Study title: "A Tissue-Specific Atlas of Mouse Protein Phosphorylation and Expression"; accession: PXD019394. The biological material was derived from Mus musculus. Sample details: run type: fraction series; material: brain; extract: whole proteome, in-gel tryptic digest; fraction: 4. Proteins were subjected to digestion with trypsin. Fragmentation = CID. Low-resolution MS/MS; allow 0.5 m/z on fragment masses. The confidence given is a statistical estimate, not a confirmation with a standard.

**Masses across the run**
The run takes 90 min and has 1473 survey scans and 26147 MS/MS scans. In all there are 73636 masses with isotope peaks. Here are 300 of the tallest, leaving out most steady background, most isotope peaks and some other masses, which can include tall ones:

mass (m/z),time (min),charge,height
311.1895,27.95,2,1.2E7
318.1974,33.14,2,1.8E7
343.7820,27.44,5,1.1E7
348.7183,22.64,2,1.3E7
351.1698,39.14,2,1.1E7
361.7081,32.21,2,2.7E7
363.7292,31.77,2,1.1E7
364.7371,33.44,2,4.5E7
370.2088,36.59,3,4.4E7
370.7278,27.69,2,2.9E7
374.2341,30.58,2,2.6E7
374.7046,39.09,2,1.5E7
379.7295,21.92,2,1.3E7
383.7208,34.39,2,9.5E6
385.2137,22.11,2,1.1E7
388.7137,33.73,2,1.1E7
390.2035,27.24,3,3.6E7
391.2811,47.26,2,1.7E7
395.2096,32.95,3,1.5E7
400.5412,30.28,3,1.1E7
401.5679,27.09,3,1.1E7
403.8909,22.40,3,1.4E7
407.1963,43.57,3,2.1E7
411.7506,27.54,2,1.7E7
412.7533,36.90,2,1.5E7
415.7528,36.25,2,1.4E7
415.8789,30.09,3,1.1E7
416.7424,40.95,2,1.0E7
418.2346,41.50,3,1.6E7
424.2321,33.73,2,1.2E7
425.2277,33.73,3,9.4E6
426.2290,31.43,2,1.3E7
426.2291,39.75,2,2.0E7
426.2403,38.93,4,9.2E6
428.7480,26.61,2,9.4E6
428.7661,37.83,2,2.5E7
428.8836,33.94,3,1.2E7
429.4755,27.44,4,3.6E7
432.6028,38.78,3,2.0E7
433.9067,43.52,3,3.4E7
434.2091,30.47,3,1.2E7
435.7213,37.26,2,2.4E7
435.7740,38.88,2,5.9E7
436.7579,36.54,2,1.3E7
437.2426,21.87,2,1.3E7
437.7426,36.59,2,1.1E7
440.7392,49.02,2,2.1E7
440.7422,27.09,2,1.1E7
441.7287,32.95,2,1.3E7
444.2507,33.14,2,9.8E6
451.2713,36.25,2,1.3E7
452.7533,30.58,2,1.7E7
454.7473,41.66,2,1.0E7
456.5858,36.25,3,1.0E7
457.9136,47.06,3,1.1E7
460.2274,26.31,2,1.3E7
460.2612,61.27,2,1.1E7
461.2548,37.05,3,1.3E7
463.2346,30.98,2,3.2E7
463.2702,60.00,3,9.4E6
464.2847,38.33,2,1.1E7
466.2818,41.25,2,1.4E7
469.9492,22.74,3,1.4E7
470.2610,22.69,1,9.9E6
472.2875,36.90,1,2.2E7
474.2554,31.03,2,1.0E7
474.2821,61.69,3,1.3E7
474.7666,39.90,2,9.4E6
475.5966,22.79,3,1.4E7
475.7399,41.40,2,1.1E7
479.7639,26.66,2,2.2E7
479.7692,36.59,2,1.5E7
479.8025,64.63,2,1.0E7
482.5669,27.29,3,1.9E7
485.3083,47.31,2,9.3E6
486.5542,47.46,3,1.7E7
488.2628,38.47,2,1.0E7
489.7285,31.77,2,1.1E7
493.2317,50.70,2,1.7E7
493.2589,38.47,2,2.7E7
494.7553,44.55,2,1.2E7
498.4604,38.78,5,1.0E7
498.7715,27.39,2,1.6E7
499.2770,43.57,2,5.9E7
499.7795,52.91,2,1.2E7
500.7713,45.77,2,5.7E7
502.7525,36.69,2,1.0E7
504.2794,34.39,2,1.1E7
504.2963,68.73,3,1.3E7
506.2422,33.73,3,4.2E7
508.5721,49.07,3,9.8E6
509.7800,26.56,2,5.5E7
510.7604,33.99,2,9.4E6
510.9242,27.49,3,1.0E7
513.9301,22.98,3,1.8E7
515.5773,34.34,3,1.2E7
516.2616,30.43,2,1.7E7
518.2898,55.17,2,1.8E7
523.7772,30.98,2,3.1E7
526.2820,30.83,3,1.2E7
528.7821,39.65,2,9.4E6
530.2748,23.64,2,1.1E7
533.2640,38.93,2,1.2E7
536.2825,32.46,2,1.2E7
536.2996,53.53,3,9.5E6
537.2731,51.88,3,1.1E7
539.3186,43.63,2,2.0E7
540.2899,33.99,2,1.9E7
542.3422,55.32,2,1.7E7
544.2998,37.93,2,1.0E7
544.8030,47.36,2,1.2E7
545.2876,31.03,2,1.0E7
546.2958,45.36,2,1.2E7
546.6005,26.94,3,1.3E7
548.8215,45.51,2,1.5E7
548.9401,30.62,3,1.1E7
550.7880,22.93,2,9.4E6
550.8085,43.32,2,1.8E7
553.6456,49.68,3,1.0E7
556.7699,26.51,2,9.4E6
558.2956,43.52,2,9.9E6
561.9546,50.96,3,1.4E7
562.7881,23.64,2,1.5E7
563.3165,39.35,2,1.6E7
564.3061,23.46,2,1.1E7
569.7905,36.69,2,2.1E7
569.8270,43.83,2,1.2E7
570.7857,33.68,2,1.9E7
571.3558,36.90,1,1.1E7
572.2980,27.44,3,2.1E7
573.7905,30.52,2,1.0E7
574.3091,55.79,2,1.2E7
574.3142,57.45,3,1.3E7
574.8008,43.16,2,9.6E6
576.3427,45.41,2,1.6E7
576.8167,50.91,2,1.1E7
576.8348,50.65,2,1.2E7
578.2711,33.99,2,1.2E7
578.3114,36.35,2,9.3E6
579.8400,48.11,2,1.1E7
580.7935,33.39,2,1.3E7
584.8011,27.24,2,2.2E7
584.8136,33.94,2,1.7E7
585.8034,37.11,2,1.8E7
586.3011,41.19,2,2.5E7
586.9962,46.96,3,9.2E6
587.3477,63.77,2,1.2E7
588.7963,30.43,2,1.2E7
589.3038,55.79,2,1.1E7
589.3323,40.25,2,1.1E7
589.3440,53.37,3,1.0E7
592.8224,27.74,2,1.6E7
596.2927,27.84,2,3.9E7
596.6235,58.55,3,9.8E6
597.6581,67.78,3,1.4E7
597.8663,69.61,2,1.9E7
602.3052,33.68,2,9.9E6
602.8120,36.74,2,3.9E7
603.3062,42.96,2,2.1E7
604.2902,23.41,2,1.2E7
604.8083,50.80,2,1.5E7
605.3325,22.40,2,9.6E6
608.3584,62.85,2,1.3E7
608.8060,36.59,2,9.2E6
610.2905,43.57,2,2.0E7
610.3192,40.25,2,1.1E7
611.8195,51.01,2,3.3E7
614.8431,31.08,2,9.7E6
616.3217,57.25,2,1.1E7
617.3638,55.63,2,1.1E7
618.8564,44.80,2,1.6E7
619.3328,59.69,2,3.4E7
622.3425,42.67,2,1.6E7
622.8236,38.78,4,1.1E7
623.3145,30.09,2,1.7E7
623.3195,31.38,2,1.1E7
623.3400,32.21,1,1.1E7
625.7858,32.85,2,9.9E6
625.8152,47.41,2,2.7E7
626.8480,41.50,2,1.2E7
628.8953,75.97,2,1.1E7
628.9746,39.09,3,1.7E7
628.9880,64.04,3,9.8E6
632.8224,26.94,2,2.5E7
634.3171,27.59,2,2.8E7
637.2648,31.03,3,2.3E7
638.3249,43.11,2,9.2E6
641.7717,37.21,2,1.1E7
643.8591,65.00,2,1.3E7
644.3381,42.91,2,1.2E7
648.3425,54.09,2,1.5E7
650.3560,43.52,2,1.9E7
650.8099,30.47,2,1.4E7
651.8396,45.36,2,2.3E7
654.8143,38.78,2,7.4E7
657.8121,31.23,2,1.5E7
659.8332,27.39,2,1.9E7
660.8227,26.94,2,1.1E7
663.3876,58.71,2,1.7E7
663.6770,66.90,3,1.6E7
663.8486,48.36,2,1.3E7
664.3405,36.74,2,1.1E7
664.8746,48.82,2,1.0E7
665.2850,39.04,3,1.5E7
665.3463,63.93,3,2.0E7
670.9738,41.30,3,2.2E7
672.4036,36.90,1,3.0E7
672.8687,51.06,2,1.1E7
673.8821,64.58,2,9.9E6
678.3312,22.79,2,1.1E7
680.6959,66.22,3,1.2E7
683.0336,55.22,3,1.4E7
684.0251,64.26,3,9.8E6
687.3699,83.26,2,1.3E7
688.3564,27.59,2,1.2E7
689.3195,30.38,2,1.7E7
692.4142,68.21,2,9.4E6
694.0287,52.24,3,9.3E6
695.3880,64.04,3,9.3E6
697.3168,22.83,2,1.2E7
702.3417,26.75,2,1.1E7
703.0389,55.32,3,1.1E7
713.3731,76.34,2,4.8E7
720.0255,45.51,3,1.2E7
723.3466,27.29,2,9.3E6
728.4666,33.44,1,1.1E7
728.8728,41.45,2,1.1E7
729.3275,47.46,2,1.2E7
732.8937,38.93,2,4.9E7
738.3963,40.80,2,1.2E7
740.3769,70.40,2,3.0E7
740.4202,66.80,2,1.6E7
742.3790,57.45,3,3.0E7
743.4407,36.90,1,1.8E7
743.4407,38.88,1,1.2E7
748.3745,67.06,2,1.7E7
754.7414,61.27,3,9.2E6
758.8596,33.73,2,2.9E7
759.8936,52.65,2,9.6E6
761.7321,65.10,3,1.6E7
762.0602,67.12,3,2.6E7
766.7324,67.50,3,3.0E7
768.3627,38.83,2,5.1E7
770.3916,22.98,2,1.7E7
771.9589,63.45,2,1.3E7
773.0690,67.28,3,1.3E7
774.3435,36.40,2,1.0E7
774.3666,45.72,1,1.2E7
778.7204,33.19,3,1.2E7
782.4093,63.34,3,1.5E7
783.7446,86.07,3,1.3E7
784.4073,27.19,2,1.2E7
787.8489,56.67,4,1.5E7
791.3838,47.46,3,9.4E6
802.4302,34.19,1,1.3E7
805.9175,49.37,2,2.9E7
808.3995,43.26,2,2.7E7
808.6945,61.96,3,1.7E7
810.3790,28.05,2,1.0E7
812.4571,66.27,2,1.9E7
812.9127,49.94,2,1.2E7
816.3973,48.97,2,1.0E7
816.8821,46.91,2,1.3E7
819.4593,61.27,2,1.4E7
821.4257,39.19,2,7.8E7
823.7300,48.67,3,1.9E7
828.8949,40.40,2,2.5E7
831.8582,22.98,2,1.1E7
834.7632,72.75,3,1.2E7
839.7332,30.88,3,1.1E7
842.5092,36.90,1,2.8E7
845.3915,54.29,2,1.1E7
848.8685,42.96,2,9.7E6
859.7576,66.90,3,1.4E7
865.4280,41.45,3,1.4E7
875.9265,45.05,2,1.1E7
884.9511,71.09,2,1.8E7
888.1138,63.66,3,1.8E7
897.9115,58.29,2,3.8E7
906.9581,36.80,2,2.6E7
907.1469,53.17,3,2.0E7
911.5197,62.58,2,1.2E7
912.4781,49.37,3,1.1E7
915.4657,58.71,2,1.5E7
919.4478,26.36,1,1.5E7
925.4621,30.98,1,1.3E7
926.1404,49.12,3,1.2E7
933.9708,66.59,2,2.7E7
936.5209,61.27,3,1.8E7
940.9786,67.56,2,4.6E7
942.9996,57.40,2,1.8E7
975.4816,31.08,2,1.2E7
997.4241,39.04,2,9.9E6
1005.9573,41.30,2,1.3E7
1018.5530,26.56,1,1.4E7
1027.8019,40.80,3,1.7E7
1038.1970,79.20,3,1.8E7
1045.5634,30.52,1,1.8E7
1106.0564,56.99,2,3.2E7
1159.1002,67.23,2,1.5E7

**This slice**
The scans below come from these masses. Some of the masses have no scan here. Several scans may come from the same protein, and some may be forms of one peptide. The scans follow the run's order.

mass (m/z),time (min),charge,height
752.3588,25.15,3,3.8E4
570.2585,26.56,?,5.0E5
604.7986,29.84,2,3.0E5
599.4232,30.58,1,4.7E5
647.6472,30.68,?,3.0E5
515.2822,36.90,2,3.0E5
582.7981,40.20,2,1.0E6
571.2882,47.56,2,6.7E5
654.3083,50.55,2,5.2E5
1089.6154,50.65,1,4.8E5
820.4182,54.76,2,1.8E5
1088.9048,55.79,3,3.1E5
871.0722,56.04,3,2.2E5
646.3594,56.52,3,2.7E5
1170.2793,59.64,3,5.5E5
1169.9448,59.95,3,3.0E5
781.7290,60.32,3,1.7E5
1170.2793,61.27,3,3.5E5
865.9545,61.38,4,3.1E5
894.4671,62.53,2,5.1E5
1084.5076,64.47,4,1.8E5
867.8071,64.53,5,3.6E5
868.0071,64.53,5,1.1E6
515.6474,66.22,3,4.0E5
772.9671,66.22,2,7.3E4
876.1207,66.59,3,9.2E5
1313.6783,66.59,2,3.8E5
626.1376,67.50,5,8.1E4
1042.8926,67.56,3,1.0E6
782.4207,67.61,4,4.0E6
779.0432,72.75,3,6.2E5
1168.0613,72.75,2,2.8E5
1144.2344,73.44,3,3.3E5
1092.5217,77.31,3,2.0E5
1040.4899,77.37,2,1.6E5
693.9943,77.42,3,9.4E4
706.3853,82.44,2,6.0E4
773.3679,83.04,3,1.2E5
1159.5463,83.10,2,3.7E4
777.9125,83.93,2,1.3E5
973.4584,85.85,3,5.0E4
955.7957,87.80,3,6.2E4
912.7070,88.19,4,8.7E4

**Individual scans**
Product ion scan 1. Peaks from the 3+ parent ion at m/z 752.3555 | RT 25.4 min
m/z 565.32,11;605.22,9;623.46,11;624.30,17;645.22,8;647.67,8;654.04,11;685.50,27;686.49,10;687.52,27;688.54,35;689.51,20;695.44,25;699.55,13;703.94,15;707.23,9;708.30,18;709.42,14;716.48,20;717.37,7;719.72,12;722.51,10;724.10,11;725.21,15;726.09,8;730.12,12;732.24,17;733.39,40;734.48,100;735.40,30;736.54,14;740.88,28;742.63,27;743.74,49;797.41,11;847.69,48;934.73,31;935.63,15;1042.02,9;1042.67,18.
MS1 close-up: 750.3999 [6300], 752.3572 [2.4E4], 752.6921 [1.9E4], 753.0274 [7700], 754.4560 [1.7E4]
Interpretation: ATSGAC(pam)TASQPQEAPPKPAEDK, probability 0.35
Protein: Putative lipid scramblase CLPTM1 (Clptm1, Q8VBZ3), if the peptide is right
Annotation: 605.22 [y11^2], 654.04 [y12^2], 847.69 [y16^2], 934.73 [y17^2], 1042.02 [y20^2], 734.48 [b8], 735.40 [b8+i]

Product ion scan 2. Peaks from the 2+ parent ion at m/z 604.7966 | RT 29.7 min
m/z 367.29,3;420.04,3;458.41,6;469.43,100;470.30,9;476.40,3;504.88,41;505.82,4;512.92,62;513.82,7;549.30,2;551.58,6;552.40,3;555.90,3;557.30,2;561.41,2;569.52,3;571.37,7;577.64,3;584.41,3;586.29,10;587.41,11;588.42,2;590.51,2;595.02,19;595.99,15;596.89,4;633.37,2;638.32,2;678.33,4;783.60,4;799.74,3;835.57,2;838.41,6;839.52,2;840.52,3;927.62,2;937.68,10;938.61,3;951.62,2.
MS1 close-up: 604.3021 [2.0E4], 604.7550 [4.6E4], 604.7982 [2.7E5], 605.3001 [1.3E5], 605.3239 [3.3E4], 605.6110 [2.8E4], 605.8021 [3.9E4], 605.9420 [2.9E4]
Interpretation: AEAPGPDPVAER, probability 0.98
Protein: Anoctamin-8 (Ano8, Q6PB70)
Annotation: 571.37 [y5], 783.60 [y7], 840.52 [y8], 937.68 [y9], 469.43 [y9^2], 504.88 [y10^2], 569.52 [y11^2], 638.32 [b7], 938.61 [y9+i]

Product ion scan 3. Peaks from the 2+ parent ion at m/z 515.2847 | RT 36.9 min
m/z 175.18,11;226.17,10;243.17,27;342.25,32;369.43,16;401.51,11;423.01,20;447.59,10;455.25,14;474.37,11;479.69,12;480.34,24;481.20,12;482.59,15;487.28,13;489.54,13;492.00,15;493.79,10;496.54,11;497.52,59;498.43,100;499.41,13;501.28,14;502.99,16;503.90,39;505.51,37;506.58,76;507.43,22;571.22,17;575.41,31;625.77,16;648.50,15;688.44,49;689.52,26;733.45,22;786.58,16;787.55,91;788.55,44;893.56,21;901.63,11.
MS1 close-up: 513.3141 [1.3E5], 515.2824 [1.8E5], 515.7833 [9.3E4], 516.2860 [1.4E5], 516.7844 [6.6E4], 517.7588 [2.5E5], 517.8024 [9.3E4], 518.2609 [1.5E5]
Interpretation: NQVLALEDK, probability 0.95
Protein: KN motif and ankyrin repeat domain-containing protein 4 (Kank4, Q6P9J5)
Annotation: 575.41 [y5], 688.44 [y6], 787.55 [y7], 243.17 [b2], 342.25 [b3], 455.25 [b4], 487.28 [y4-NH3], 226.17 [b2-NH3], 506.58 [precursor-H2O^2], 689.52 [y6+i], 788.55 [y7+i]

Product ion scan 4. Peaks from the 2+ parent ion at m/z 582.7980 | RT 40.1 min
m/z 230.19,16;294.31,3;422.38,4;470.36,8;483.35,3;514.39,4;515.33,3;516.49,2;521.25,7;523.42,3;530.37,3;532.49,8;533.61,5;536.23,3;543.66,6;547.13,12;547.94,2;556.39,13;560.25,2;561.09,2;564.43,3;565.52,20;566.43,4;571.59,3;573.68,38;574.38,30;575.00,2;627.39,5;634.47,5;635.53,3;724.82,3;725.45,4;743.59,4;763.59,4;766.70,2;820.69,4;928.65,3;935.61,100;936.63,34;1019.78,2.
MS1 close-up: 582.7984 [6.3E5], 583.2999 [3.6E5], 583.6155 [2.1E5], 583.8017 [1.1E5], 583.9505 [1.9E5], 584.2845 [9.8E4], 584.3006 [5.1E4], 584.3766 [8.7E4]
Interpretation: TQN(deam)GEIVQFK, probability 0.99
Protein: Disco-interacting protein 2 homolog B (Dip2b, Q3UH60)
Annotation: 294.31 [y2], 422.38 [y3], 634.47 [y5], 763.59 [y6], 820.69 [y7], 935.61 [y8], 532.49 [y9^2], 230.19 [b2], 743.59 [b7], 514.39 [b5-NH3], 627.39 [b6-NH3], 725.45 [b7-H2O], 573.68 [precursor-H2O^2], 936.63 [y8+i]

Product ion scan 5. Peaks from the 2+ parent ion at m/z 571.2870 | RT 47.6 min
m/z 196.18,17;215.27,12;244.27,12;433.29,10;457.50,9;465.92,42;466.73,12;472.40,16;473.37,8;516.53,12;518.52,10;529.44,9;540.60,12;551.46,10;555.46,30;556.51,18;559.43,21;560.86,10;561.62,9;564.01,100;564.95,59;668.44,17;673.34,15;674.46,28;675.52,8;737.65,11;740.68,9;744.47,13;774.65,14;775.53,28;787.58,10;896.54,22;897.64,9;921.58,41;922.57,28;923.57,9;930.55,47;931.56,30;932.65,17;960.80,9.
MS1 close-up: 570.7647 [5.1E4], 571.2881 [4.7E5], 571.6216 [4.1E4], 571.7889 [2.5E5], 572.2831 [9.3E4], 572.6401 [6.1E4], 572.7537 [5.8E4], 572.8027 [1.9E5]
Interpretation: QEEGAPGARAR, probability 0.40
Protein: Uncharacterized protein (Q3UXH1), if the peptide is right
Annotation: 896.54 [b9], 897.64 [b9+i]

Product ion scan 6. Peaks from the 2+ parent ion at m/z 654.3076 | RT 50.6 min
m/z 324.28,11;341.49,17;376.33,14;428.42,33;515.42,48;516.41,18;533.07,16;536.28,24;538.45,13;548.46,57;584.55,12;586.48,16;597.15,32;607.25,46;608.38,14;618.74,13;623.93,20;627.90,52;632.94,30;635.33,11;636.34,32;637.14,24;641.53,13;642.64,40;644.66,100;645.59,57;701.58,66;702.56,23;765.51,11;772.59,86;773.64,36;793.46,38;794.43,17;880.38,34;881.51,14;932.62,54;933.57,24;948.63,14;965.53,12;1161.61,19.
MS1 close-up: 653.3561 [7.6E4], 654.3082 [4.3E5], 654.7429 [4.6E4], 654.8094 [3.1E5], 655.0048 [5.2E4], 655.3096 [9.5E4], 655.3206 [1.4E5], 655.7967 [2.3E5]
Interpretation: DPYC(cam)AWSPAIK, probability 0.99
Protein: Semaphorin-4D (Sema4d, O09126)
Annotation: 428.42 [y4], 515.42 [y5], 701.58 [y6], 772.59 [y7], 932.62 [y8], 548.46 [y9^2], 597.15 [y10^2], 376.33 [b3], 536.28 [b4], 607.25 [b5], 793.46 [b6], 880.38 [b7], 1161.61 [b10], 516.41 [y5+i], 608.38 [b5+i], 702.56 [y6+i], 773.64 [y7+i], 794.43 [b6+i], 881.51 [b7+i], 933.57 [y8+i]

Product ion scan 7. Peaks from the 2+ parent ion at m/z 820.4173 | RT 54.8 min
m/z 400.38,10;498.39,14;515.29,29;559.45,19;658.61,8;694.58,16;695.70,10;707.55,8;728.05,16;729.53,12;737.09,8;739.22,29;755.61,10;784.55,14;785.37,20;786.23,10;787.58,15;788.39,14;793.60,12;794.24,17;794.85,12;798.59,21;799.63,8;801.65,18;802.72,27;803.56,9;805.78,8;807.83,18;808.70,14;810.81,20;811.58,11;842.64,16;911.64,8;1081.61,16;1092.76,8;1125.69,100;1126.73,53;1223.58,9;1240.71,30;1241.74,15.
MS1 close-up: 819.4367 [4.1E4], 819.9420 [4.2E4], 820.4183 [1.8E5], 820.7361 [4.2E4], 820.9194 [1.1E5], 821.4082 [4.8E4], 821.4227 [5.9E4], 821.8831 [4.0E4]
Interpretation: DGNLDPGELAVAAAAQK, probability 0.90
Protein: Valine--tRNA ligase, mitochondrial (Vars2, Q3U2A8)
Annotation: 559.45 [y6], 658.61 [y7], 729.53 [y8], 842.64 [y9], 1125.69 [y12], 1240.71 [y13], 515.29 [b5], 911.64 [b9], 1081.61 [b11], 498.39 [b5-NH3], 400.38 [b4 or y4-NH3], 1126.73 [y12+i], 1241.74 [y13+i]

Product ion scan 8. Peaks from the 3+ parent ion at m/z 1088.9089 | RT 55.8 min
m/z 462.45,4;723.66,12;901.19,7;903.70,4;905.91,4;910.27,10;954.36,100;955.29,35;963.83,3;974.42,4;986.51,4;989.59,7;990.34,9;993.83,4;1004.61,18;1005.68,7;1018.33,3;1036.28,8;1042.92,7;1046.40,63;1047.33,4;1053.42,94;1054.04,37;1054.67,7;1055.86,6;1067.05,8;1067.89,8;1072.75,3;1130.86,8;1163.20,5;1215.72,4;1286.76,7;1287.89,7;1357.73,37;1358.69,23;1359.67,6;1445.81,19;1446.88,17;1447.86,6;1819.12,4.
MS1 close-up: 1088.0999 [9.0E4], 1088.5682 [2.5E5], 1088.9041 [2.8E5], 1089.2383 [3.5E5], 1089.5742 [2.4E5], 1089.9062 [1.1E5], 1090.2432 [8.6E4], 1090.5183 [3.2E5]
Interpretation: KLSTTGSSDGGVPVAPPPAVPSSGLPASVM(ox)TNIR as its M+1 isotope, probability 0.60
Protein: TSC22 domain family protein 1 (Tsc22d1, P62500), if the peptide is right
Annotation: 1004.61 [y9], 1445.81 [y14], 723.66 [y14^2], 905.91 [y18^2], 954.36 [y19^2], 989.59 [y20^2], 1286.76 [b14], 1357.73 [b15], 1819.12 [b20], 910.27 [b20^2], 1130.86 [b25^2], 986.51 [y9-H2O], 974.42 [b11-NH3], 901.19 [b20-H2O^2], 1005.68 [y9+i], 1358.69 [b15+i], 1446.88 [y14+i]

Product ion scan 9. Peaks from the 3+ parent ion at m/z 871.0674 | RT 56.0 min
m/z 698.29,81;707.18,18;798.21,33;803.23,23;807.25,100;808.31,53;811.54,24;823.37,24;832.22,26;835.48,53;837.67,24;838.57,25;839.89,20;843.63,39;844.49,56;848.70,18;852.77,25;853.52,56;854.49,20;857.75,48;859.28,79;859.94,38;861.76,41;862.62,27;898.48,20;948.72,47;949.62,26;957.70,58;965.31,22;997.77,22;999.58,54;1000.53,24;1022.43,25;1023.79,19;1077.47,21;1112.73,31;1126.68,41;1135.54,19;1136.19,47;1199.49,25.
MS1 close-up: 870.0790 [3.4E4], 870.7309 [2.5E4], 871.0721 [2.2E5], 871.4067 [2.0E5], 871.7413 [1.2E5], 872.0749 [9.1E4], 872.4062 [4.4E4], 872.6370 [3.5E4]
Interpretation: GDRPDAASQTPQTSSDWLEQVHSV, probability 0.90
Protein: Ankyrin repeat and IBR domain-containing protein 1 (Ankib1, Q6ZPS6)
Annotation: 698.29 [y6], 811.54 [y7], 997.77 [y8], 1112.73 [y9], 1199.49 [y10], 807.25 [y14^2], 857.75 [y15^2], 965.31 [y17^2], 898.48 [b9], 999.58 [b10], 707.18 [b14^2], 957.70 [b18^2], 1022.43 [b19^2], 1135.54 [b21^2], 803.23 [b22^3], 832.22 [b23^3]

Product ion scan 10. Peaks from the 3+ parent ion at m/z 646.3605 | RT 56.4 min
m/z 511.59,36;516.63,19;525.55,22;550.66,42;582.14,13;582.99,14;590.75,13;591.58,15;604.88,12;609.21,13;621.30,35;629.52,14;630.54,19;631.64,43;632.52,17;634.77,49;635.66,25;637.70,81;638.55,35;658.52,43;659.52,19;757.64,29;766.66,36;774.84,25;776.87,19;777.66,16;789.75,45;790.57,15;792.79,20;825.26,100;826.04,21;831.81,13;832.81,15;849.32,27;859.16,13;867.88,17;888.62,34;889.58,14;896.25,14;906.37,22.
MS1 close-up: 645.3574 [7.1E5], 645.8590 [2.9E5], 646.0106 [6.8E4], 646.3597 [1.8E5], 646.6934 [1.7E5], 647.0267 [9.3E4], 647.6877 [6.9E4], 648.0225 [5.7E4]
Interpretation: QKQPGVGPASVMVGNLVAGK, probability 0.90
Protein: Disco-interacting protein 2 homolog B (Dip2b, Q3UH60)
Annotation: 658.52 [y7], 757.64 [y8], 888.62 [y9], 525.55 [b11^2], 867.88 [b18^2], 582.14 [b12-H2O^2], 896.25 [b19^2 or y19-H2O^2], 659.52 [y7+i], 889.58 [y9+i]

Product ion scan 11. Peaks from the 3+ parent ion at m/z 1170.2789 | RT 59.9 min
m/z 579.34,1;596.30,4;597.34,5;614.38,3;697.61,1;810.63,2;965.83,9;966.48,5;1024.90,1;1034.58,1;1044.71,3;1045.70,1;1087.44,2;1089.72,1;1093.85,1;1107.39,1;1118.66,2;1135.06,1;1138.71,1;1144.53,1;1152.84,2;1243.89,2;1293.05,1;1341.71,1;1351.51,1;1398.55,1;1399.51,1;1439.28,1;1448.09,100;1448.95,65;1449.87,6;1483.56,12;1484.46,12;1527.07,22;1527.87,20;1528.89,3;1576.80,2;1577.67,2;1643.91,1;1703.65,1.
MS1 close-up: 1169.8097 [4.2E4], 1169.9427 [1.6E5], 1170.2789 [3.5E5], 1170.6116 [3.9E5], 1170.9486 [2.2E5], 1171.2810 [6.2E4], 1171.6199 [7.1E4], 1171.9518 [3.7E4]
Interpretation: none found

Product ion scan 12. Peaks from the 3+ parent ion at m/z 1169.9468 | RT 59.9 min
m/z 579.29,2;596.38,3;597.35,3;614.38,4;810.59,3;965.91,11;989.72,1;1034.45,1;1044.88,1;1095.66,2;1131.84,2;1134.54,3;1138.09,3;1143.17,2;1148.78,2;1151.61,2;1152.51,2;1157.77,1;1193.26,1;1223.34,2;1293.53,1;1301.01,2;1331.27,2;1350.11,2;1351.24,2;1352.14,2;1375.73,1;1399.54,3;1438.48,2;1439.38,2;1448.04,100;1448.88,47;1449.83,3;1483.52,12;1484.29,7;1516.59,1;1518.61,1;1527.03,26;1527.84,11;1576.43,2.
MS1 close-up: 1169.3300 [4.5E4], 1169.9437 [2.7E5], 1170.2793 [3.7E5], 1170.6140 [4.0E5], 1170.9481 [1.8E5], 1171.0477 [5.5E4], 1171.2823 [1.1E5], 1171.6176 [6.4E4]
Interpretation: IENVSAPPDVTATTSSSSSSLRPANIDLPPSGIVK, probability 0.90
Protein: Disco-interacting protein 2 homolog B (Dip2b, Q3UH60)
Annotation: 810.59 [y8], 1399.54 [y28^2], 1448.04 [y29^2], 965.91 [y29^3], 1483.52 [y30^2], 1527.03 [y31^2], 614.38 [b6], 1148.78 [y23-H2O^2], 596.38 [b6-H2O]

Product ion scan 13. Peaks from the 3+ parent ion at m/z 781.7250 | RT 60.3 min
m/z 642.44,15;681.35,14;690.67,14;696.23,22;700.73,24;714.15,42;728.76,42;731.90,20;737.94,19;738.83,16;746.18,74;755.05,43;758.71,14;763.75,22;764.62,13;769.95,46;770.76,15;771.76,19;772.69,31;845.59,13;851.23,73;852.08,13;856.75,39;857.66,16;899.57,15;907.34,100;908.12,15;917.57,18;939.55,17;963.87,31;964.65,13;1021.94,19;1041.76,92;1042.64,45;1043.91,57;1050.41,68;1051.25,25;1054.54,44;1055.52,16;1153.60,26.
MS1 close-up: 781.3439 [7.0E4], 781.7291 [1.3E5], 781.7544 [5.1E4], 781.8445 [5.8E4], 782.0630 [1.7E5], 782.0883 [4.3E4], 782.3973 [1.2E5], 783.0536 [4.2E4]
Interpretation: C(cam)PC(cam)LTGLDVTGKPVYTLTYGK, probability 0.90
Protein: Disco-interacting protein 2 homolog B (Dip2b, Q3UH60)
Annotation: 845.59 [y7], 1041.76 [y9], 714.15 [y13^2], 771.76 [y14^2], 856.75 [y16^2], 907.34 [y17^2], 963.87 [y18^2], 1043.91 [y19^2], 696.23 [y19^3], 728.76 [y20^3], 917.57 [b8], 700.73 [b13^2], 1042.64 [y9+i]

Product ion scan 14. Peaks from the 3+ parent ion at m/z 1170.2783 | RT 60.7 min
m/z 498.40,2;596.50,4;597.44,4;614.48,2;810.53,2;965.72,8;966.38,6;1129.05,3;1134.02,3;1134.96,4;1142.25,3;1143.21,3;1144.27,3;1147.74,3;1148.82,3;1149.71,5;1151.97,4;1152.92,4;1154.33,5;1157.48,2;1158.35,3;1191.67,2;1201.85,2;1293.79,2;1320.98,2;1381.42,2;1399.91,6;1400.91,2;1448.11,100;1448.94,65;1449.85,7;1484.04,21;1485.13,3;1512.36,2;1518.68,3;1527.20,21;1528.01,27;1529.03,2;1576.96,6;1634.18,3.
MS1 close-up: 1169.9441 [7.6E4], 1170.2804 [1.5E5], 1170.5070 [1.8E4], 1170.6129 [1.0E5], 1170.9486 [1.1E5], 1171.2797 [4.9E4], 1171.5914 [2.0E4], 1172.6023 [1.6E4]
Interpretation: not identified

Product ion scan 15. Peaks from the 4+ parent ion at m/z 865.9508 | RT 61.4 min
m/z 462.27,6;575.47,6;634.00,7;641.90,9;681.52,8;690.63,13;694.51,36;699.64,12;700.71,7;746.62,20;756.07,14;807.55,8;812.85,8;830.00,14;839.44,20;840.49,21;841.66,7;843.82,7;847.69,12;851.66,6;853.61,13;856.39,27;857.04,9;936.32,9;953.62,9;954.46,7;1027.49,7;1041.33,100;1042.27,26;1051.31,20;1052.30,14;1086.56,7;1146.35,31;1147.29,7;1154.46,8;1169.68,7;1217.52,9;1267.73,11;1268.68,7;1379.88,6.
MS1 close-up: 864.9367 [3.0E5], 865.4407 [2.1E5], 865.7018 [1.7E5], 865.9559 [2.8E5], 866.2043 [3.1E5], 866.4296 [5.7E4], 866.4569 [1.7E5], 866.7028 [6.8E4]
Interpretation: KISLGTQEPSQPLPLGDLPQ(deam)ASVQGSELNYHR, probability 0.25 or KISLGTQEPSQPLPLGDLPQASVQGSELN(deam)YHR, probability 0.20 or KISLGTQEPSQPLPLGDLPQASVQGSELNYHR as its M+1 isotope, probability 0.10 or KISLGTQEPSQPLPLGDLPQASVQ(deam)GSELNYHR, probability 0.10
Protein: KN motif and ankyrin repeat domain-containing protein 4 (Kank4, Q6P9J5), if the peptide is right
Annotation (best match): 694.51 [y19^3], 1146.35 [y21^2], 807.55 [y22^3], 1169.68 [b11], 634.00 [b12^2], 1379.88 [b13], 690.63 [b13^2], 1051.31 [b20^2], 839.44 [b8-H2O], 840.49 [b8-NH3], 936.32 [y17^2 or b9-H2O], 1041.33 [y19^2 or b10], 841.66 [b8-NH3+i]

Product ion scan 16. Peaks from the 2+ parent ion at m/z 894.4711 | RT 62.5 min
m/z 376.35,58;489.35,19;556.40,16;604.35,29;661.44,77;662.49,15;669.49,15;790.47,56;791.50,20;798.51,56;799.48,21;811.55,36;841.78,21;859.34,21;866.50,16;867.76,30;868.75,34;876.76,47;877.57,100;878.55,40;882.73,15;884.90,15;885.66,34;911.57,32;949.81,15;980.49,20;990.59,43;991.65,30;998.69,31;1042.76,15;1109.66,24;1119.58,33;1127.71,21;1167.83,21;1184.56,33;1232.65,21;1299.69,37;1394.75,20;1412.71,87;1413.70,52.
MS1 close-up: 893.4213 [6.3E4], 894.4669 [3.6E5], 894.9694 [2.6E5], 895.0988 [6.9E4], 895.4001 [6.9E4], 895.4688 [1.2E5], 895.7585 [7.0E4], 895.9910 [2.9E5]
Interpretation: LAELELELSEGDITQK, probability 0.99
Protein: Disco-interacting protein 2 homolog B (Dip2b, Q3UH60) (or a close relative)
Annotation: 376.35 [y3], 489.35 [y4], 604.35 [y5], 661.44 [y6], 790.47 [y7], 877.57 [y8], 990.59 [y9], 1119.58 [y10], 1232.65 [y11], 556.40 [b5], 669.49 [b6], 798.51 [b7], 911.57 [b8], 998.69 [b9], 1127.71 [b10], 1184.56 [b11], 1299.69 [b12], 1412.71 [b13], 1109.66 [b10-H2O], 1394.75 [b13-H2O], 885.66 [precursor-H2O^2], 662.49 [y6+i], 791.50 [y7+i], 799.48 [b7+i], 878.55 [y8+i], 991.65 [y9+i], 1413.70 [b13+i]

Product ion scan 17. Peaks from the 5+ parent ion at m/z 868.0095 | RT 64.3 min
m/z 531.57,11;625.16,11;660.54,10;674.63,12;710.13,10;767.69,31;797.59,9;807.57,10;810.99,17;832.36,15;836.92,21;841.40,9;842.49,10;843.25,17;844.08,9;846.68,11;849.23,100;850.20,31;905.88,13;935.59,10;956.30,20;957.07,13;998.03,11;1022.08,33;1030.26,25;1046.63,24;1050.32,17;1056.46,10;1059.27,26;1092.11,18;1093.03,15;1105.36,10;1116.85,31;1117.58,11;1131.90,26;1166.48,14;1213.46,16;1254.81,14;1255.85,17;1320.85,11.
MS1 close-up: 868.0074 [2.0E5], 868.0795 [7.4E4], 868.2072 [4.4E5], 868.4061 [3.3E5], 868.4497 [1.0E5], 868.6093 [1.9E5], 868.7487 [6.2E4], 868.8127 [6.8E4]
Interpretation: DVEMGNSVIEENEMKKPYQLIAQDNEPEKPVADSETKM, probability 0.35 or GPVGDSHLGEIWVNSPHTASGYYTIYDSETLQADHFNTR as its M+1 isotope, probability 0.15
Annotation (best match): 710.13 [y6], 1105.36 [y10], 832.36 [b8], 1056.46 [b10-H2O]

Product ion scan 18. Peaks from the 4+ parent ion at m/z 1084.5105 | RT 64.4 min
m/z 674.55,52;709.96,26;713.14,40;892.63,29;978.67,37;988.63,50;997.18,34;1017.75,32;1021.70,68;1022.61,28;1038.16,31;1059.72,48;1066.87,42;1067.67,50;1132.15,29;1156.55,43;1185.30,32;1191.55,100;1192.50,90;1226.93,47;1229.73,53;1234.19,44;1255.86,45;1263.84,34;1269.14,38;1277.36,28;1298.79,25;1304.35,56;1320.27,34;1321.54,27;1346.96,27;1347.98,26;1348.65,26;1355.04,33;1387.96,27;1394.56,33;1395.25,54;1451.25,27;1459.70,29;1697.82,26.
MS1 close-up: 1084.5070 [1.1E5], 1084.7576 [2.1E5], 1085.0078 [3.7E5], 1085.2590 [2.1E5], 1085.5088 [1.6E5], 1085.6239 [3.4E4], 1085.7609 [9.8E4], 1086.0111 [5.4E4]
Interpretation: GPVGDSHLGEIWVNSPHTASGYYTIYDSETLQADHFNTR, probability 0.90
Protein: Disco-interacting protein 2 homolog B (Dip2b, Q3UH60)
Annotation: 988.63 [y8], 709.96 [y12^2], 1226.93 [y21^2], 1277.36 [y22^2], 997.18 [y26^3], 1304.35 [y34^3], 1021.70 [b20^2], 1263.84 [b24^2], 1320.27 [b25^2], 1387.96 [b38^3], 674.55 [b13^2 or y5], 1394.56 [y24^2 or y37^3]

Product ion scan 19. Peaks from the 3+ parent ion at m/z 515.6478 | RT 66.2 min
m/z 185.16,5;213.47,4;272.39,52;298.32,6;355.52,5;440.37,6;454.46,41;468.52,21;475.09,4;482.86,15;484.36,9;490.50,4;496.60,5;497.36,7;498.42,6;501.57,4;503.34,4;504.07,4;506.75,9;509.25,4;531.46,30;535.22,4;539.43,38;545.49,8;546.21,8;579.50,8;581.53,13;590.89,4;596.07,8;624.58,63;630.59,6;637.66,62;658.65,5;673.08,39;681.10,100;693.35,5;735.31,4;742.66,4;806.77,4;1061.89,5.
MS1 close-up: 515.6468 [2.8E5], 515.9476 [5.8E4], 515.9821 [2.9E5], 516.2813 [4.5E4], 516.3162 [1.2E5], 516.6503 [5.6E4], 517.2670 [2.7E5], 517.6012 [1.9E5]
Interpretation: ALLGLLNPLRPDPR, probability 0.99
Protein: Anoctamin-8 (Ano8, Q6PB70)
Annotation: 272.39 [y2], 484.36 [y4], 482.86 [y8^2], 539.43 [y9^2], 596.07 [y10^2], 624.58 [y11^2], 681.10 [y12^2], 454.46 [y12^3], 185.16 [b2], 298.32 [b3], 355.52 [b4], 468.52 [b5], 581.53 [b6], 1061.89 [b10], 531.46 [b10^2], 637.66 [b12^2]

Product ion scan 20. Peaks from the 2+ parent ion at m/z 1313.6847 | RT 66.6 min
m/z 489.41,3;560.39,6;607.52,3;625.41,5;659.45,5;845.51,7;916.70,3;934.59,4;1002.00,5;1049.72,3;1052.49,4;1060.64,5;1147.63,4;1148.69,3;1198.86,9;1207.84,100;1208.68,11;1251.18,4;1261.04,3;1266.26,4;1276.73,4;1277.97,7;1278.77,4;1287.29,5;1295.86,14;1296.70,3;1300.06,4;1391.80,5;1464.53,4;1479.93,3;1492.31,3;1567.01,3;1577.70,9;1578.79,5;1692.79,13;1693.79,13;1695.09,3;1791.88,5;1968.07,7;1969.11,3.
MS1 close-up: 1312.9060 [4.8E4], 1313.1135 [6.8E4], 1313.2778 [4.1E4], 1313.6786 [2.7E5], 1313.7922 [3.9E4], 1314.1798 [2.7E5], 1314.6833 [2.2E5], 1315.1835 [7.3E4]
Interpretation: VLPLTTPLVDGEDESSGASVVAIDNK, probability 0.90
Protein: TSC22 domain family protein 1 (Tsc22d1, P62500)
Annotation: 489.41 [y4], 560.39 [y5], 659.45 [y6], 845.51 [y8], 1060.64 [y11], 1147.63 [y12], 1276.73 [y13], 1391.80 [y14], 1577.70 [y16], 1692.79 [y17], 1791.88 [y18], 1207.84 [y24^2], 625.41 [b6], 934.59 [b9], 1049.72 [b10], 1479.93 [b14], 1567.01 [b15], 1968.07 [b20], 1198.86 [y24-H2O^2], 607.52 [b6-H2O], 1148.69 [y12+i], 1578.79 [y16+i], 1693.79 [y17+i], 1969.11 [b20+i]

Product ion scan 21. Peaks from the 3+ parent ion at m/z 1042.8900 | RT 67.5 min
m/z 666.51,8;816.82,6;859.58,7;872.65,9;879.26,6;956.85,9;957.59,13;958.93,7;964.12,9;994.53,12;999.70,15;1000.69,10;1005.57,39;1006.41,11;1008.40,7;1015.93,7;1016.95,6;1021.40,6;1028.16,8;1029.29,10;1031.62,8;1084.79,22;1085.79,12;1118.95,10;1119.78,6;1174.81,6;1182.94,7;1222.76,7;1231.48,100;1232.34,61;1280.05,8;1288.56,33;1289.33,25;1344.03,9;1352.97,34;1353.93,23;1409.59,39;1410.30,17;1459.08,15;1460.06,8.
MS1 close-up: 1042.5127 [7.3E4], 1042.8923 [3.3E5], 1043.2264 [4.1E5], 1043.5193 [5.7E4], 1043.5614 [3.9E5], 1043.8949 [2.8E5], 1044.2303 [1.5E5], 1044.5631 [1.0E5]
Interpretation: IPVIENPQYFGITNSQLKPDTFVQHIK, probability 0.90
Protein: BDNF/NT-3 growth factors receptor (Ntrk2, P15209)
Annotation: 872.65 [y7], 1084.79 [y9], 1182.94 [y20^2], 1231.48 [y21^2], 1288.56 [y22^2], 1352.97 [y23^2], 1409.59 [y24^2], 1459.08 [y25^2], 1005.57 [y26^3], 666.51 [b6], 956.85 [b25^3], 994.53 [b26^3], 1028.16 [y18-H2O^2], 1118.95 [y19^2 or b20-H2O^2], 1085.79 [y9+i]

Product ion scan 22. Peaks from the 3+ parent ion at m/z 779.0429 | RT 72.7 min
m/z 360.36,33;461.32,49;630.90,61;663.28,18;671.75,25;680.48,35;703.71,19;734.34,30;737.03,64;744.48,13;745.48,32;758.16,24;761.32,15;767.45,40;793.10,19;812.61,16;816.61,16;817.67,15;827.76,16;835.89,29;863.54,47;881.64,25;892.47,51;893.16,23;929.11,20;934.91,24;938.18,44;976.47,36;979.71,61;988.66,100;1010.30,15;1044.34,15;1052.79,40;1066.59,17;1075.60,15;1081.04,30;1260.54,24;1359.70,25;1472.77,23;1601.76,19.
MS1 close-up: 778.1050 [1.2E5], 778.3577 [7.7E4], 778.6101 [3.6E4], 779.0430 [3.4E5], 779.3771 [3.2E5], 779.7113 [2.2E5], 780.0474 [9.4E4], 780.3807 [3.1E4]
Interpretation: QPWYQLSNNEVIEC(cam)ITQGR, probability 0.90
Protein: BDNF/NT-3 growth factors receptor (Ntrk2, P15209)
Annotation: 360.36 [y3], 461.32 [y4], 734.34 [y6], 863.54 [y7], 976.47 [y8], 1075.60 [y9], 816.61 [b6], 1260.54 [b10], 630.90 [b10^2], 1359.70 [b11], 680.48 [b11^2], 1472.77 [b12], 737.03 [b12^2], 1601.76 [b13], 881.64 [b14^2], 938.18 [b15^2], 988.66 [b16^2], 1052.79 [b17^2], 1081.04 [b18^2], 929.11 [b15-H2O^2], 979.71 [b16-H2O^2]

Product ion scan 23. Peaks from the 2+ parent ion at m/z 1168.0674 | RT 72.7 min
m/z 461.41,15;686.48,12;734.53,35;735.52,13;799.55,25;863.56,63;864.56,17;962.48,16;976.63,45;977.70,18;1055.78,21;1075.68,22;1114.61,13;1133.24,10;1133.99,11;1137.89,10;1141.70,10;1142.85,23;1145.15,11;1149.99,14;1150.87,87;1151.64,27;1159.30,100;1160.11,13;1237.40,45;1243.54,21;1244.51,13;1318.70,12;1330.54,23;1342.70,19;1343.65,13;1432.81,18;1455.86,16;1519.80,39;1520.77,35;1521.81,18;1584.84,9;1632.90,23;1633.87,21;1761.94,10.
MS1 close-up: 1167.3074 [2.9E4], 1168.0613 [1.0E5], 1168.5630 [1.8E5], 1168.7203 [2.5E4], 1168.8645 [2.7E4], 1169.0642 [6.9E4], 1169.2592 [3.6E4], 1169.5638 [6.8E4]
The same neutral mass as scan 22, at another charge and at about the same time. Shared peaks include scan 22's y4, y6, y7, y8 and y9.
Interpretation: QPWYQLSNNEVIEC(cam)ITQGR, probability 0.90
Protein: BDNF/NT-3 growth factors receptor (Ntrk2, P15209)
Annotation: 461.41 [y4], 734.53 [y6], 863.56 [y7], 976.63 [y8], 1075.68 [y9], 1318.70 [y11], 1432.81 [y12], 1519.80 [y13], 1632.90 [y14], 962.48 [y16^2], 1055.78 [y17^2], 1761.94 [b14], 686.48 [b5-NH3], 799.55 [b6-NH3], 1114.61 [b9-NH3], 1342.70 [b11-NH3], 1455.86 [b12-NH3], 1584.84 [b13-NH3], 1159.30 [precursor-H2O^2], 735.52 [y6+i], 864.56 [y7+i], 977.70 [y8+i], 1343.65 [b11-NH3+i], 1520.77 [y13+i], 1633.87 [y14+i]

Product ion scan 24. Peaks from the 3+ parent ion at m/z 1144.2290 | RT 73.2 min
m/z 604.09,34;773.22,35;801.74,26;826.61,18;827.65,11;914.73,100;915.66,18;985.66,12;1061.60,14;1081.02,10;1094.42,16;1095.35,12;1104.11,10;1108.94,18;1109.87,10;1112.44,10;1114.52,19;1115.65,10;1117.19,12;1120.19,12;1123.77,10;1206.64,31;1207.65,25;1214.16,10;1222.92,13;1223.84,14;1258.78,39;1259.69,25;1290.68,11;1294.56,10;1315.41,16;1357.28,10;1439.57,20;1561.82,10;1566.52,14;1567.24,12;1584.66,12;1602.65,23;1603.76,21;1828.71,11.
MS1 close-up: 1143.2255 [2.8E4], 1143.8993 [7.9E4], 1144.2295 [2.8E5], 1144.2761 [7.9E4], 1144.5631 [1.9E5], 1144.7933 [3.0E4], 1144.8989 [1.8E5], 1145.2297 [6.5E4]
Interpretation: GLEPGVFTLAEEDDEPEGPPGSPGPEPQTVLLR as its M+1 isotope, probability 0.90
Protein: Anoctamin-8 (Ano8, Q6PB70)
Annotation: 826.61 [y7], 1206.64 [y11], 604.09 [y11^2], 773.22 [y15^2], 801.74 [y16^2], 914.73 [y18^2], 1094.42 [y21^2], 1222.92 [y23^2], 1258.78 [y24^2], 1315.41 [y25^2], 1439.57 [y27^2], 985.66 [b10], 1114.52 [b11], 1602.65 [b15], 1828.71 [b17], 1112.44 [b22^2], 1214.16 [y23-H2O^2], 1584.66 [b15-H2O], 827.65 [y7+i], 1115.65 [b11+i], 1207.65 [y11+i], 1603.76 [b15+i]

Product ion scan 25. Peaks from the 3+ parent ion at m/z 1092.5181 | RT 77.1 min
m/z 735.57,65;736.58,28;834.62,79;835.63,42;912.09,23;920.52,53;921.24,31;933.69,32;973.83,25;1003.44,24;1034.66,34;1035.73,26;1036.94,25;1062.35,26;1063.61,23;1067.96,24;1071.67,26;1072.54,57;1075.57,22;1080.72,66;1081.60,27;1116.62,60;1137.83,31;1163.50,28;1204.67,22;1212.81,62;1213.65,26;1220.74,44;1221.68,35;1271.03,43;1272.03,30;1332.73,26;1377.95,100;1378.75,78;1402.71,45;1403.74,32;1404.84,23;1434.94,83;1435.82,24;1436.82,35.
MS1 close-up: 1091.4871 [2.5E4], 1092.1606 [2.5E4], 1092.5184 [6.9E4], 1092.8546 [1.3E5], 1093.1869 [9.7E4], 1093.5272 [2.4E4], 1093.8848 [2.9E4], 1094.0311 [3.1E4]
Interpretation: LAMLSQC(cam)QALSQAC(cam)NYSEGETVVNVLDFK, probability 0.90
Protein: Disco-interacting protein 2 homolog B (Dip2b, Q3UH60)
Annotation: 735.57 [y6], 834.62 [y7], 933.69 [y8], 1034.66 [y9], 1220.74 [y11], 1436.82 [y13], 1080.72 [y19^2], 1003.44 [b9], 1116.62 [b10], 1402.71 [b13], 920.52 [b16^2], 1271.03 [b23^2], 1377.95 [b25^2], 1332.73 [y12-NH3], 1071.67 [y19-H2O^2], 1212.81 [b22-H2O^2], 736.58 [y6+i], 835.63 [y7+i], 1035.73 [y9+i], 1403.74 [b13+i]

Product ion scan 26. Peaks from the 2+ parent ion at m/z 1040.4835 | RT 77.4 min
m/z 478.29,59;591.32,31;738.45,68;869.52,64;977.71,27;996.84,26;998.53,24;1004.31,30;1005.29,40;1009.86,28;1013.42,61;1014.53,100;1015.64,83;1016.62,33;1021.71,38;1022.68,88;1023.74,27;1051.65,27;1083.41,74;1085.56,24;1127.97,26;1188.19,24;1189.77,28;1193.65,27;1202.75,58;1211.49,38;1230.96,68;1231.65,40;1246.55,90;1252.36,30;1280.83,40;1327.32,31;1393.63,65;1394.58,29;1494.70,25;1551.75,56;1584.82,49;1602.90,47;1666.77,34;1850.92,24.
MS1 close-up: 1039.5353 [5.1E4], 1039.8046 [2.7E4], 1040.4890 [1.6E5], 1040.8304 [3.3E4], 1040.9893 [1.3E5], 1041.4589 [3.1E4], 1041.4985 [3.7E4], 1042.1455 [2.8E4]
Interpretation: TQALDGTFYDVMFISTDR, probability 0.99
Protein: Semaphorin-4D (Sema4d, O09126)
Annotation: 478.29 [y4], 591.32 [y5], 738.45 [y6], 869.52 [y7], 1083.41 [y9], 1246.55 [y10], 1393.63 [y11], 1494.70 [y12], 1551.75 [y13], 1666.77 [y14], 1850.92 [y16], 1211.49 [b11], 1602.90 [b14], 1193.65 [b11-H2O], 1394.58 [y11+i]

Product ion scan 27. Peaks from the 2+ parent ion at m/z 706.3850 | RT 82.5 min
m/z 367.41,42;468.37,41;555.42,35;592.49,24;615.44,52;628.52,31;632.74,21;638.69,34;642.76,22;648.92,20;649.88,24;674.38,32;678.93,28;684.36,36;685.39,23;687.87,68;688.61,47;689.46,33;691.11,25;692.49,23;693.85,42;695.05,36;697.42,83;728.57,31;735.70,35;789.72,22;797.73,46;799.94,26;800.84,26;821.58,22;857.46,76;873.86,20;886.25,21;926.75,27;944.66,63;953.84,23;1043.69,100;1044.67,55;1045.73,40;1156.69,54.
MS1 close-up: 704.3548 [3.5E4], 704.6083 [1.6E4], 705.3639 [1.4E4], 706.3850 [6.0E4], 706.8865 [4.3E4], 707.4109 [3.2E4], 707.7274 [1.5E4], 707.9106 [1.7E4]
Interpretation: GVVLWEIFTYGK, probability 0.99
Protein: BDNF/NT-3 growth factors receptor (Ntrk2, P15209) (or a close relative)
Annotation: 367.41 [y3], 468.37 [y4], 615.44 [y5], 728.57 [y6], 857.46 [y7], 1043.69 [y8], 1156.69 [y9], 628.52 [y10^2], 555.42 [b5], 684.36 [b6], 944.66 [b8], 926.75 [b8-H2O], 697.42 [precursor-H2O^2], 1044.67 [y8+i]

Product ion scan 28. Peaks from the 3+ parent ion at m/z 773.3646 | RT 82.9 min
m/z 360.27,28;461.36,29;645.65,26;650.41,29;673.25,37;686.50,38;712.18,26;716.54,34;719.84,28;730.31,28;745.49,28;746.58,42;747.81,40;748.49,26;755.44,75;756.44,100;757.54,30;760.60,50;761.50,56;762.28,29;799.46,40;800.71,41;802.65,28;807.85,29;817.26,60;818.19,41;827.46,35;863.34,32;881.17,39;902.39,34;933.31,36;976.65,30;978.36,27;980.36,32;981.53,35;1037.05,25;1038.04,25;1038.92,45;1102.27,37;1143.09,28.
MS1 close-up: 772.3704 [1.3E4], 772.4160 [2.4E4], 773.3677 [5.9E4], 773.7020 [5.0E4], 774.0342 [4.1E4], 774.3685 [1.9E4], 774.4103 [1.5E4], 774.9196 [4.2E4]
Relative to scan 22, the neutral mass is about 17.03 Da lighter. Recurring here: scan 22's y3, y4, y7 and y8. Shifted by that mass, divided by the ion's charge: scan 22's b6 to 799.46, b16^2 to 980.36.
Interpretation: (pyro)-QPWYQLSNNEVIEC(cam)ITQGR, probability 0.90
Protein: BDNF/NT-3 growth factors receptor (Ntrk2, P15209)
Annotation: 360.27 [y3], 461.36 [y4], 863.34 [y7], 976.65 [y8], 760.60 [y13^2], 817.26 [y14^2], 881.17 [y15^2], 686.50 [b5], 799.46 [b6], 980.36 [b16^2], 719.84 [b12-H2O^2 or b12-NH3^2]

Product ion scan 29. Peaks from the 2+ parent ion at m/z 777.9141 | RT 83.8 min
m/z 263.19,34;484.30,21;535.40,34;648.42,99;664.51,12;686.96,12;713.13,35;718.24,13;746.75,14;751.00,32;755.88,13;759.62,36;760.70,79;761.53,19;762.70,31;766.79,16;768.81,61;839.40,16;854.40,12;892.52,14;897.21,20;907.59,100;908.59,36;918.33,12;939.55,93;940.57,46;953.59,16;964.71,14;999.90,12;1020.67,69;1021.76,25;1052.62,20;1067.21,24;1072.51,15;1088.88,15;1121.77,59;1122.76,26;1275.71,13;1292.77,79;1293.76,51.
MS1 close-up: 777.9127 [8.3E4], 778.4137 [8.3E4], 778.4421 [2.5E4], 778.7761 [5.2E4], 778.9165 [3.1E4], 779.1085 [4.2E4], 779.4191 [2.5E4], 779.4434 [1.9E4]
Interpretation: HLDLSDLILTGNPF, probability 0.80
Protein: BDNF/NT-3 growth factors receptor (Ntrk2, P15209), if the peptide is right
Annotation: 263.19 [y2], 535.40 [y5], 648.42 [y6], 761.53 [y7], 907.59 [b8], 1020.67 [b9], 1121.77 [b10], 1292.77 [b12], 1275.71 [b12-NH3], 768.81 [precursor-H2O^2], 908.59 [b8+i], 1021.76 [b9+i], 1122.76 [b10+i], 1293.76 [b12+i]

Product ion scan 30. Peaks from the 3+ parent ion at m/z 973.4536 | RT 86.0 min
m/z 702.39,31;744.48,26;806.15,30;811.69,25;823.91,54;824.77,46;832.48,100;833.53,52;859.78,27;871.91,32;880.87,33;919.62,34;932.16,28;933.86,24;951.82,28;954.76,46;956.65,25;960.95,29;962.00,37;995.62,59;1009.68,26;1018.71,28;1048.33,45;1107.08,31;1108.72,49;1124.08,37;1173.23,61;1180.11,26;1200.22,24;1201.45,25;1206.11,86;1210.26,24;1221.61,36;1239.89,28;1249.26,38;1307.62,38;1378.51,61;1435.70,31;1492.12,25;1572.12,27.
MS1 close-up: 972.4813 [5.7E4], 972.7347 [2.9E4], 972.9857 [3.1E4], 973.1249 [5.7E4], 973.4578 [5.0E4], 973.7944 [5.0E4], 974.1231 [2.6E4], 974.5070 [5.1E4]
Interpretation: FLC(cam)PAIMSPSLFGLMQEYPDEQTSR as its M+1 isotope, probability 0.80 or FLC(cam)PAIMSPSLFGLMQ(deam)EYPDEQTSR, probability 0.10
Protein: Ras/Rap GTPase-activating protein SynGAP (Syngap1, F6SEU4)
Annotation (best match): 832.48 [y7], 995.62 [y8], 1108.72 [y19^2], 1249.26 [y22^2], 702.39 [b6], 962.00 [b17^2]

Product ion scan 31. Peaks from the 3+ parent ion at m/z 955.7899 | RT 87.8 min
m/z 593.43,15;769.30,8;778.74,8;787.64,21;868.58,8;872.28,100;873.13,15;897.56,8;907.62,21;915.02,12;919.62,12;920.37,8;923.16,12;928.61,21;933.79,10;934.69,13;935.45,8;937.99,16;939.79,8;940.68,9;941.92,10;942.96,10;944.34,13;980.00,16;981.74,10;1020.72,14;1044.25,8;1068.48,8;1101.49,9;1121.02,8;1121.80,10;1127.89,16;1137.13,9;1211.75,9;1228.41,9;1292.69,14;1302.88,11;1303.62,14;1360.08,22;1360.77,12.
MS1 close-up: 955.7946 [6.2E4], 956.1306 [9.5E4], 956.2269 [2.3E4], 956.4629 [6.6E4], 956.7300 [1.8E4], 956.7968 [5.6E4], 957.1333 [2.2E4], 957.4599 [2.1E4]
Interpretation: HLDLSDLILTGNPFTC(cam)SC(cam)DIM(ox)WLK, probability 0.90
Protein: BDNF/NT-3 growth factors receptor (Ntrk2, P15209)
Annotation: 593.43 [y4], 1068.48 [y8], 787.64 [y12^2], 980.00 [y16^2], 907.62 [b8], 1020.72 [b9], 1121.80 [b10], 1292.69 [b12], 769.30 [b14^2], 1137.13 [b20^2], 1303.62 [b22^2], 778.74 [y12-H2O^2]

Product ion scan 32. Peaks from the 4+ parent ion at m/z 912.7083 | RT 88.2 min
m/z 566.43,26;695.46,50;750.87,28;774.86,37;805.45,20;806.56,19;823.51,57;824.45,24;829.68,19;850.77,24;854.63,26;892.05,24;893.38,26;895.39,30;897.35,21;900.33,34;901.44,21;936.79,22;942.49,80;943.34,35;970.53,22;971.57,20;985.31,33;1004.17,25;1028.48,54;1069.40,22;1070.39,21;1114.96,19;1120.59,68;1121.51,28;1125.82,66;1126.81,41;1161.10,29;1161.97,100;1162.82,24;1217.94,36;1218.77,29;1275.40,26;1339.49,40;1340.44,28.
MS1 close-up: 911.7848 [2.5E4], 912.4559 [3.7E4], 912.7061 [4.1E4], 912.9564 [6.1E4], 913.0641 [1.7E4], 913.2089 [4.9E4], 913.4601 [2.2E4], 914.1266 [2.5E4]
Interpretation: C(cam)LIADFSKPEAPLEIHLAMLALDQFQENYNR as its M+1 isotope, probability 0.85
Protein: Ubiquitin-like modifier-activating enzyme 6 (Uba6, Q8C7R4)
Annotation: 566.43 [y4], 695.46 [y5], 823.51 [y6], 970.53 [y7], 829.68 [y21^3], 1069.40 [b19^2], 1125.82 [b20^2], 750.87 [b20^3], 1161.10 [b21^2], 774.86 [b21^3], 1217.94 [b22^2], 1275.40 [b23^2], 850.77 [b23^3], 1339.49 [b24^2], 893.38 [b24^3], 942.49 [b25^3], 985.31 [b26^3], 1120.59 [b29^3], 805.45 [y6-H2O], 824.45 [y6+i]

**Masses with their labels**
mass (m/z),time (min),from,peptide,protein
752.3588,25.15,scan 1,ATSGAC(pam)TASQPQEAPPKPAEDK (only a guess),"Clptm1, if the peptide is right"
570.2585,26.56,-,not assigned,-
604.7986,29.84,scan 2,AEAPGPDPVAER,Ano8
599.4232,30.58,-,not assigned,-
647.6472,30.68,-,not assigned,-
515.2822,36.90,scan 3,NQVLALEDK,Kank4
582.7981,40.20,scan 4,TQN(deam)GEIVQFK,Dip2b
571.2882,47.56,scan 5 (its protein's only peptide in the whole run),QEEGAPGARAR (only a guess),"Uncharacterized protein (Q3UXH1), if the peptide is right (rests on one peptide)"
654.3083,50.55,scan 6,DPYC(cam)AWSPAIK,Sema4d
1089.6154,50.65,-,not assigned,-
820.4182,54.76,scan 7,DGNLDPGELAVAAAAQK,Vars2
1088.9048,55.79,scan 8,KLSTTGSSDGGVPVAPPPAVPSSGLPASVM(ox)TNIR as its M+1 isotope (uncertain),"Tsc22d1, if the peptide is right"
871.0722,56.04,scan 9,GDRPDAASQTPQTSSDWLEQVHSV,Ankib1
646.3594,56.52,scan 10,QKQPGVGPASVMVGNLVAGK,Dip2b
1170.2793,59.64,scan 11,not assigned,-
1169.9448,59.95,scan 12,IENVSAPPDVTATTSSSSSSLRPANIDLPPSGIVK,Dip2b
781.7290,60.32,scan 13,C(cam)PC(cam)LTGLDVTGKPVYTLTYGK,Dip2b
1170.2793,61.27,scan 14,not assigned,-
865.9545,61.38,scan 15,KISLGTQEPSQPLPLGDLPQ(deam)ASVQGSELNYHR (only a guess),"Kank4, if the peptide is right"
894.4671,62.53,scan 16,LAELELELSEGDITQK,Dip2b (or a close relative)
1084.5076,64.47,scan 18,GPVGDSHLGEIWVNSPHTASGYYTIYDSETLQADHFNTR,Dip2b
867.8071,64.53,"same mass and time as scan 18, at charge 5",GPVGDSHLGEIWVNSPHTASGYYTIYDSETLQADHFNTR,Dip2b
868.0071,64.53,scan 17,DVEMGNSVIEENEMKKPYQLIAQDNEPEKPVADSETKM (only a guess),-
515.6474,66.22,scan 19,ALLGLLNPLRPDPR,Ano8
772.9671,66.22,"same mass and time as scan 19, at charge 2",ALLGLLNPLRPDPR,Ano8
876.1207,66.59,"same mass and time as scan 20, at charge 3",VLPLTTPLVDGEDESSGASVVAIDNK,Tsc22d1
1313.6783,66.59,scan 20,VLPLTTPLVDGEDESSGASVVAIDNK,Tsc22d1
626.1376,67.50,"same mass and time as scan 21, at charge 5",IPVIENPQYFGITNSQLKPDTFVQHIK,Ntrk2
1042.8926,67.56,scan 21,IPVIENPQYFGITNSQLKPDTFVQHIK,Ntrk2
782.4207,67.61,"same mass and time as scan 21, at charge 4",IPVIENPQYFGITNSQLKPDTFVQHIK,Ntrk2
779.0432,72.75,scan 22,QPWYQLSNNEVIEC(cam)ITQGR,Ntrk2
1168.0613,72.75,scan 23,QPWYQLSNNEVIEC(cam)ITQGR,Ntrk2
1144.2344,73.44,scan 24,GLEPGVFTLAEEDDEPEGPPGSPGPEPQTVLLR as its M+1 isotope,Ano8
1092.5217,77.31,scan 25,LAMLSQC(cam)QALSQAC(cam)NYSEGETVVNVLDFK,Dip2b
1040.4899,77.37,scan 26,TQALDGTFYDVMFISTDR,Sema4d
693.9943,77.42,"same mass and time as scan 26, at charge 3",TQALDGTFYDVMFISTDR,Sema4d
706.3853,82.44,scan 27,GVVLWEIFTYGK,Ntrk2 (or a close relative)
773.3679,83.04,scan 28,(pyro)-QPWYQLSNNEVIEC(cam)ITQGR,Ntrk2
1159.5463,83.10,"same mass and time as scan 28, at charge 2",(pyro)-QPWYQLSNNEVIEC(cam)ITQGR,Ntrk2
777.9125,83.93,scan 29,HLDLSDLILTGNPF (uncertain),"Ntrk2, if the peptide is right"
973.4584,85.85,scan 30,FLC(cam)PAIMSPSLFGLMQEYPDEQTSR as its M+1 isotope (uncertain),Syngap1
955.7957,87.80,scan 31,HLDLSDLILTGNPFTC(cam)SC(cam)DIM(ox)WLK,Ntrk2
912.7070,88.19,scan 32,C(cam)LIADFSKPEAPLEIHLAMLALDQFQENYNR as its M+1 isotope,Uba6

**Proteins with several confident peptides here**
- Scans 2, 19 and 24: 3 peptides of Anoctamin-8 (Ano8, Q6PB70). These scans cover residues 511-524, 644-676 and 927-938 of its 1060 residues.
- Scans 4, 10, 12, 13, 16, 18 and 25: 7 peptides of Disco-interacting protein 2 homolog B (Dip2b, Q3UH60). These scans cover residues 24-39, 212-246, 351-371, 469-478, 532-560, 945-964 and 1381-1419 of its 1574 residues. 1 of the peptides could also come from a close relative.
- Scans 6 and 26: 2 peptides of Semaphorin-4D (Sema4d, O09126). These scans cover residues 428-445 and 517-527 of its 861 residues.
- Scans 21, 22, 23, 27, 28 and 31: 4 peptides of BDNF/NT-3 growth factors receptor (Ntrk2, P15209). These scans cover residues 137-160, 507-533 and 739-769 of its 821 residues. 1 of the peptides could also come from a close relative. Scan 29 may belong here too.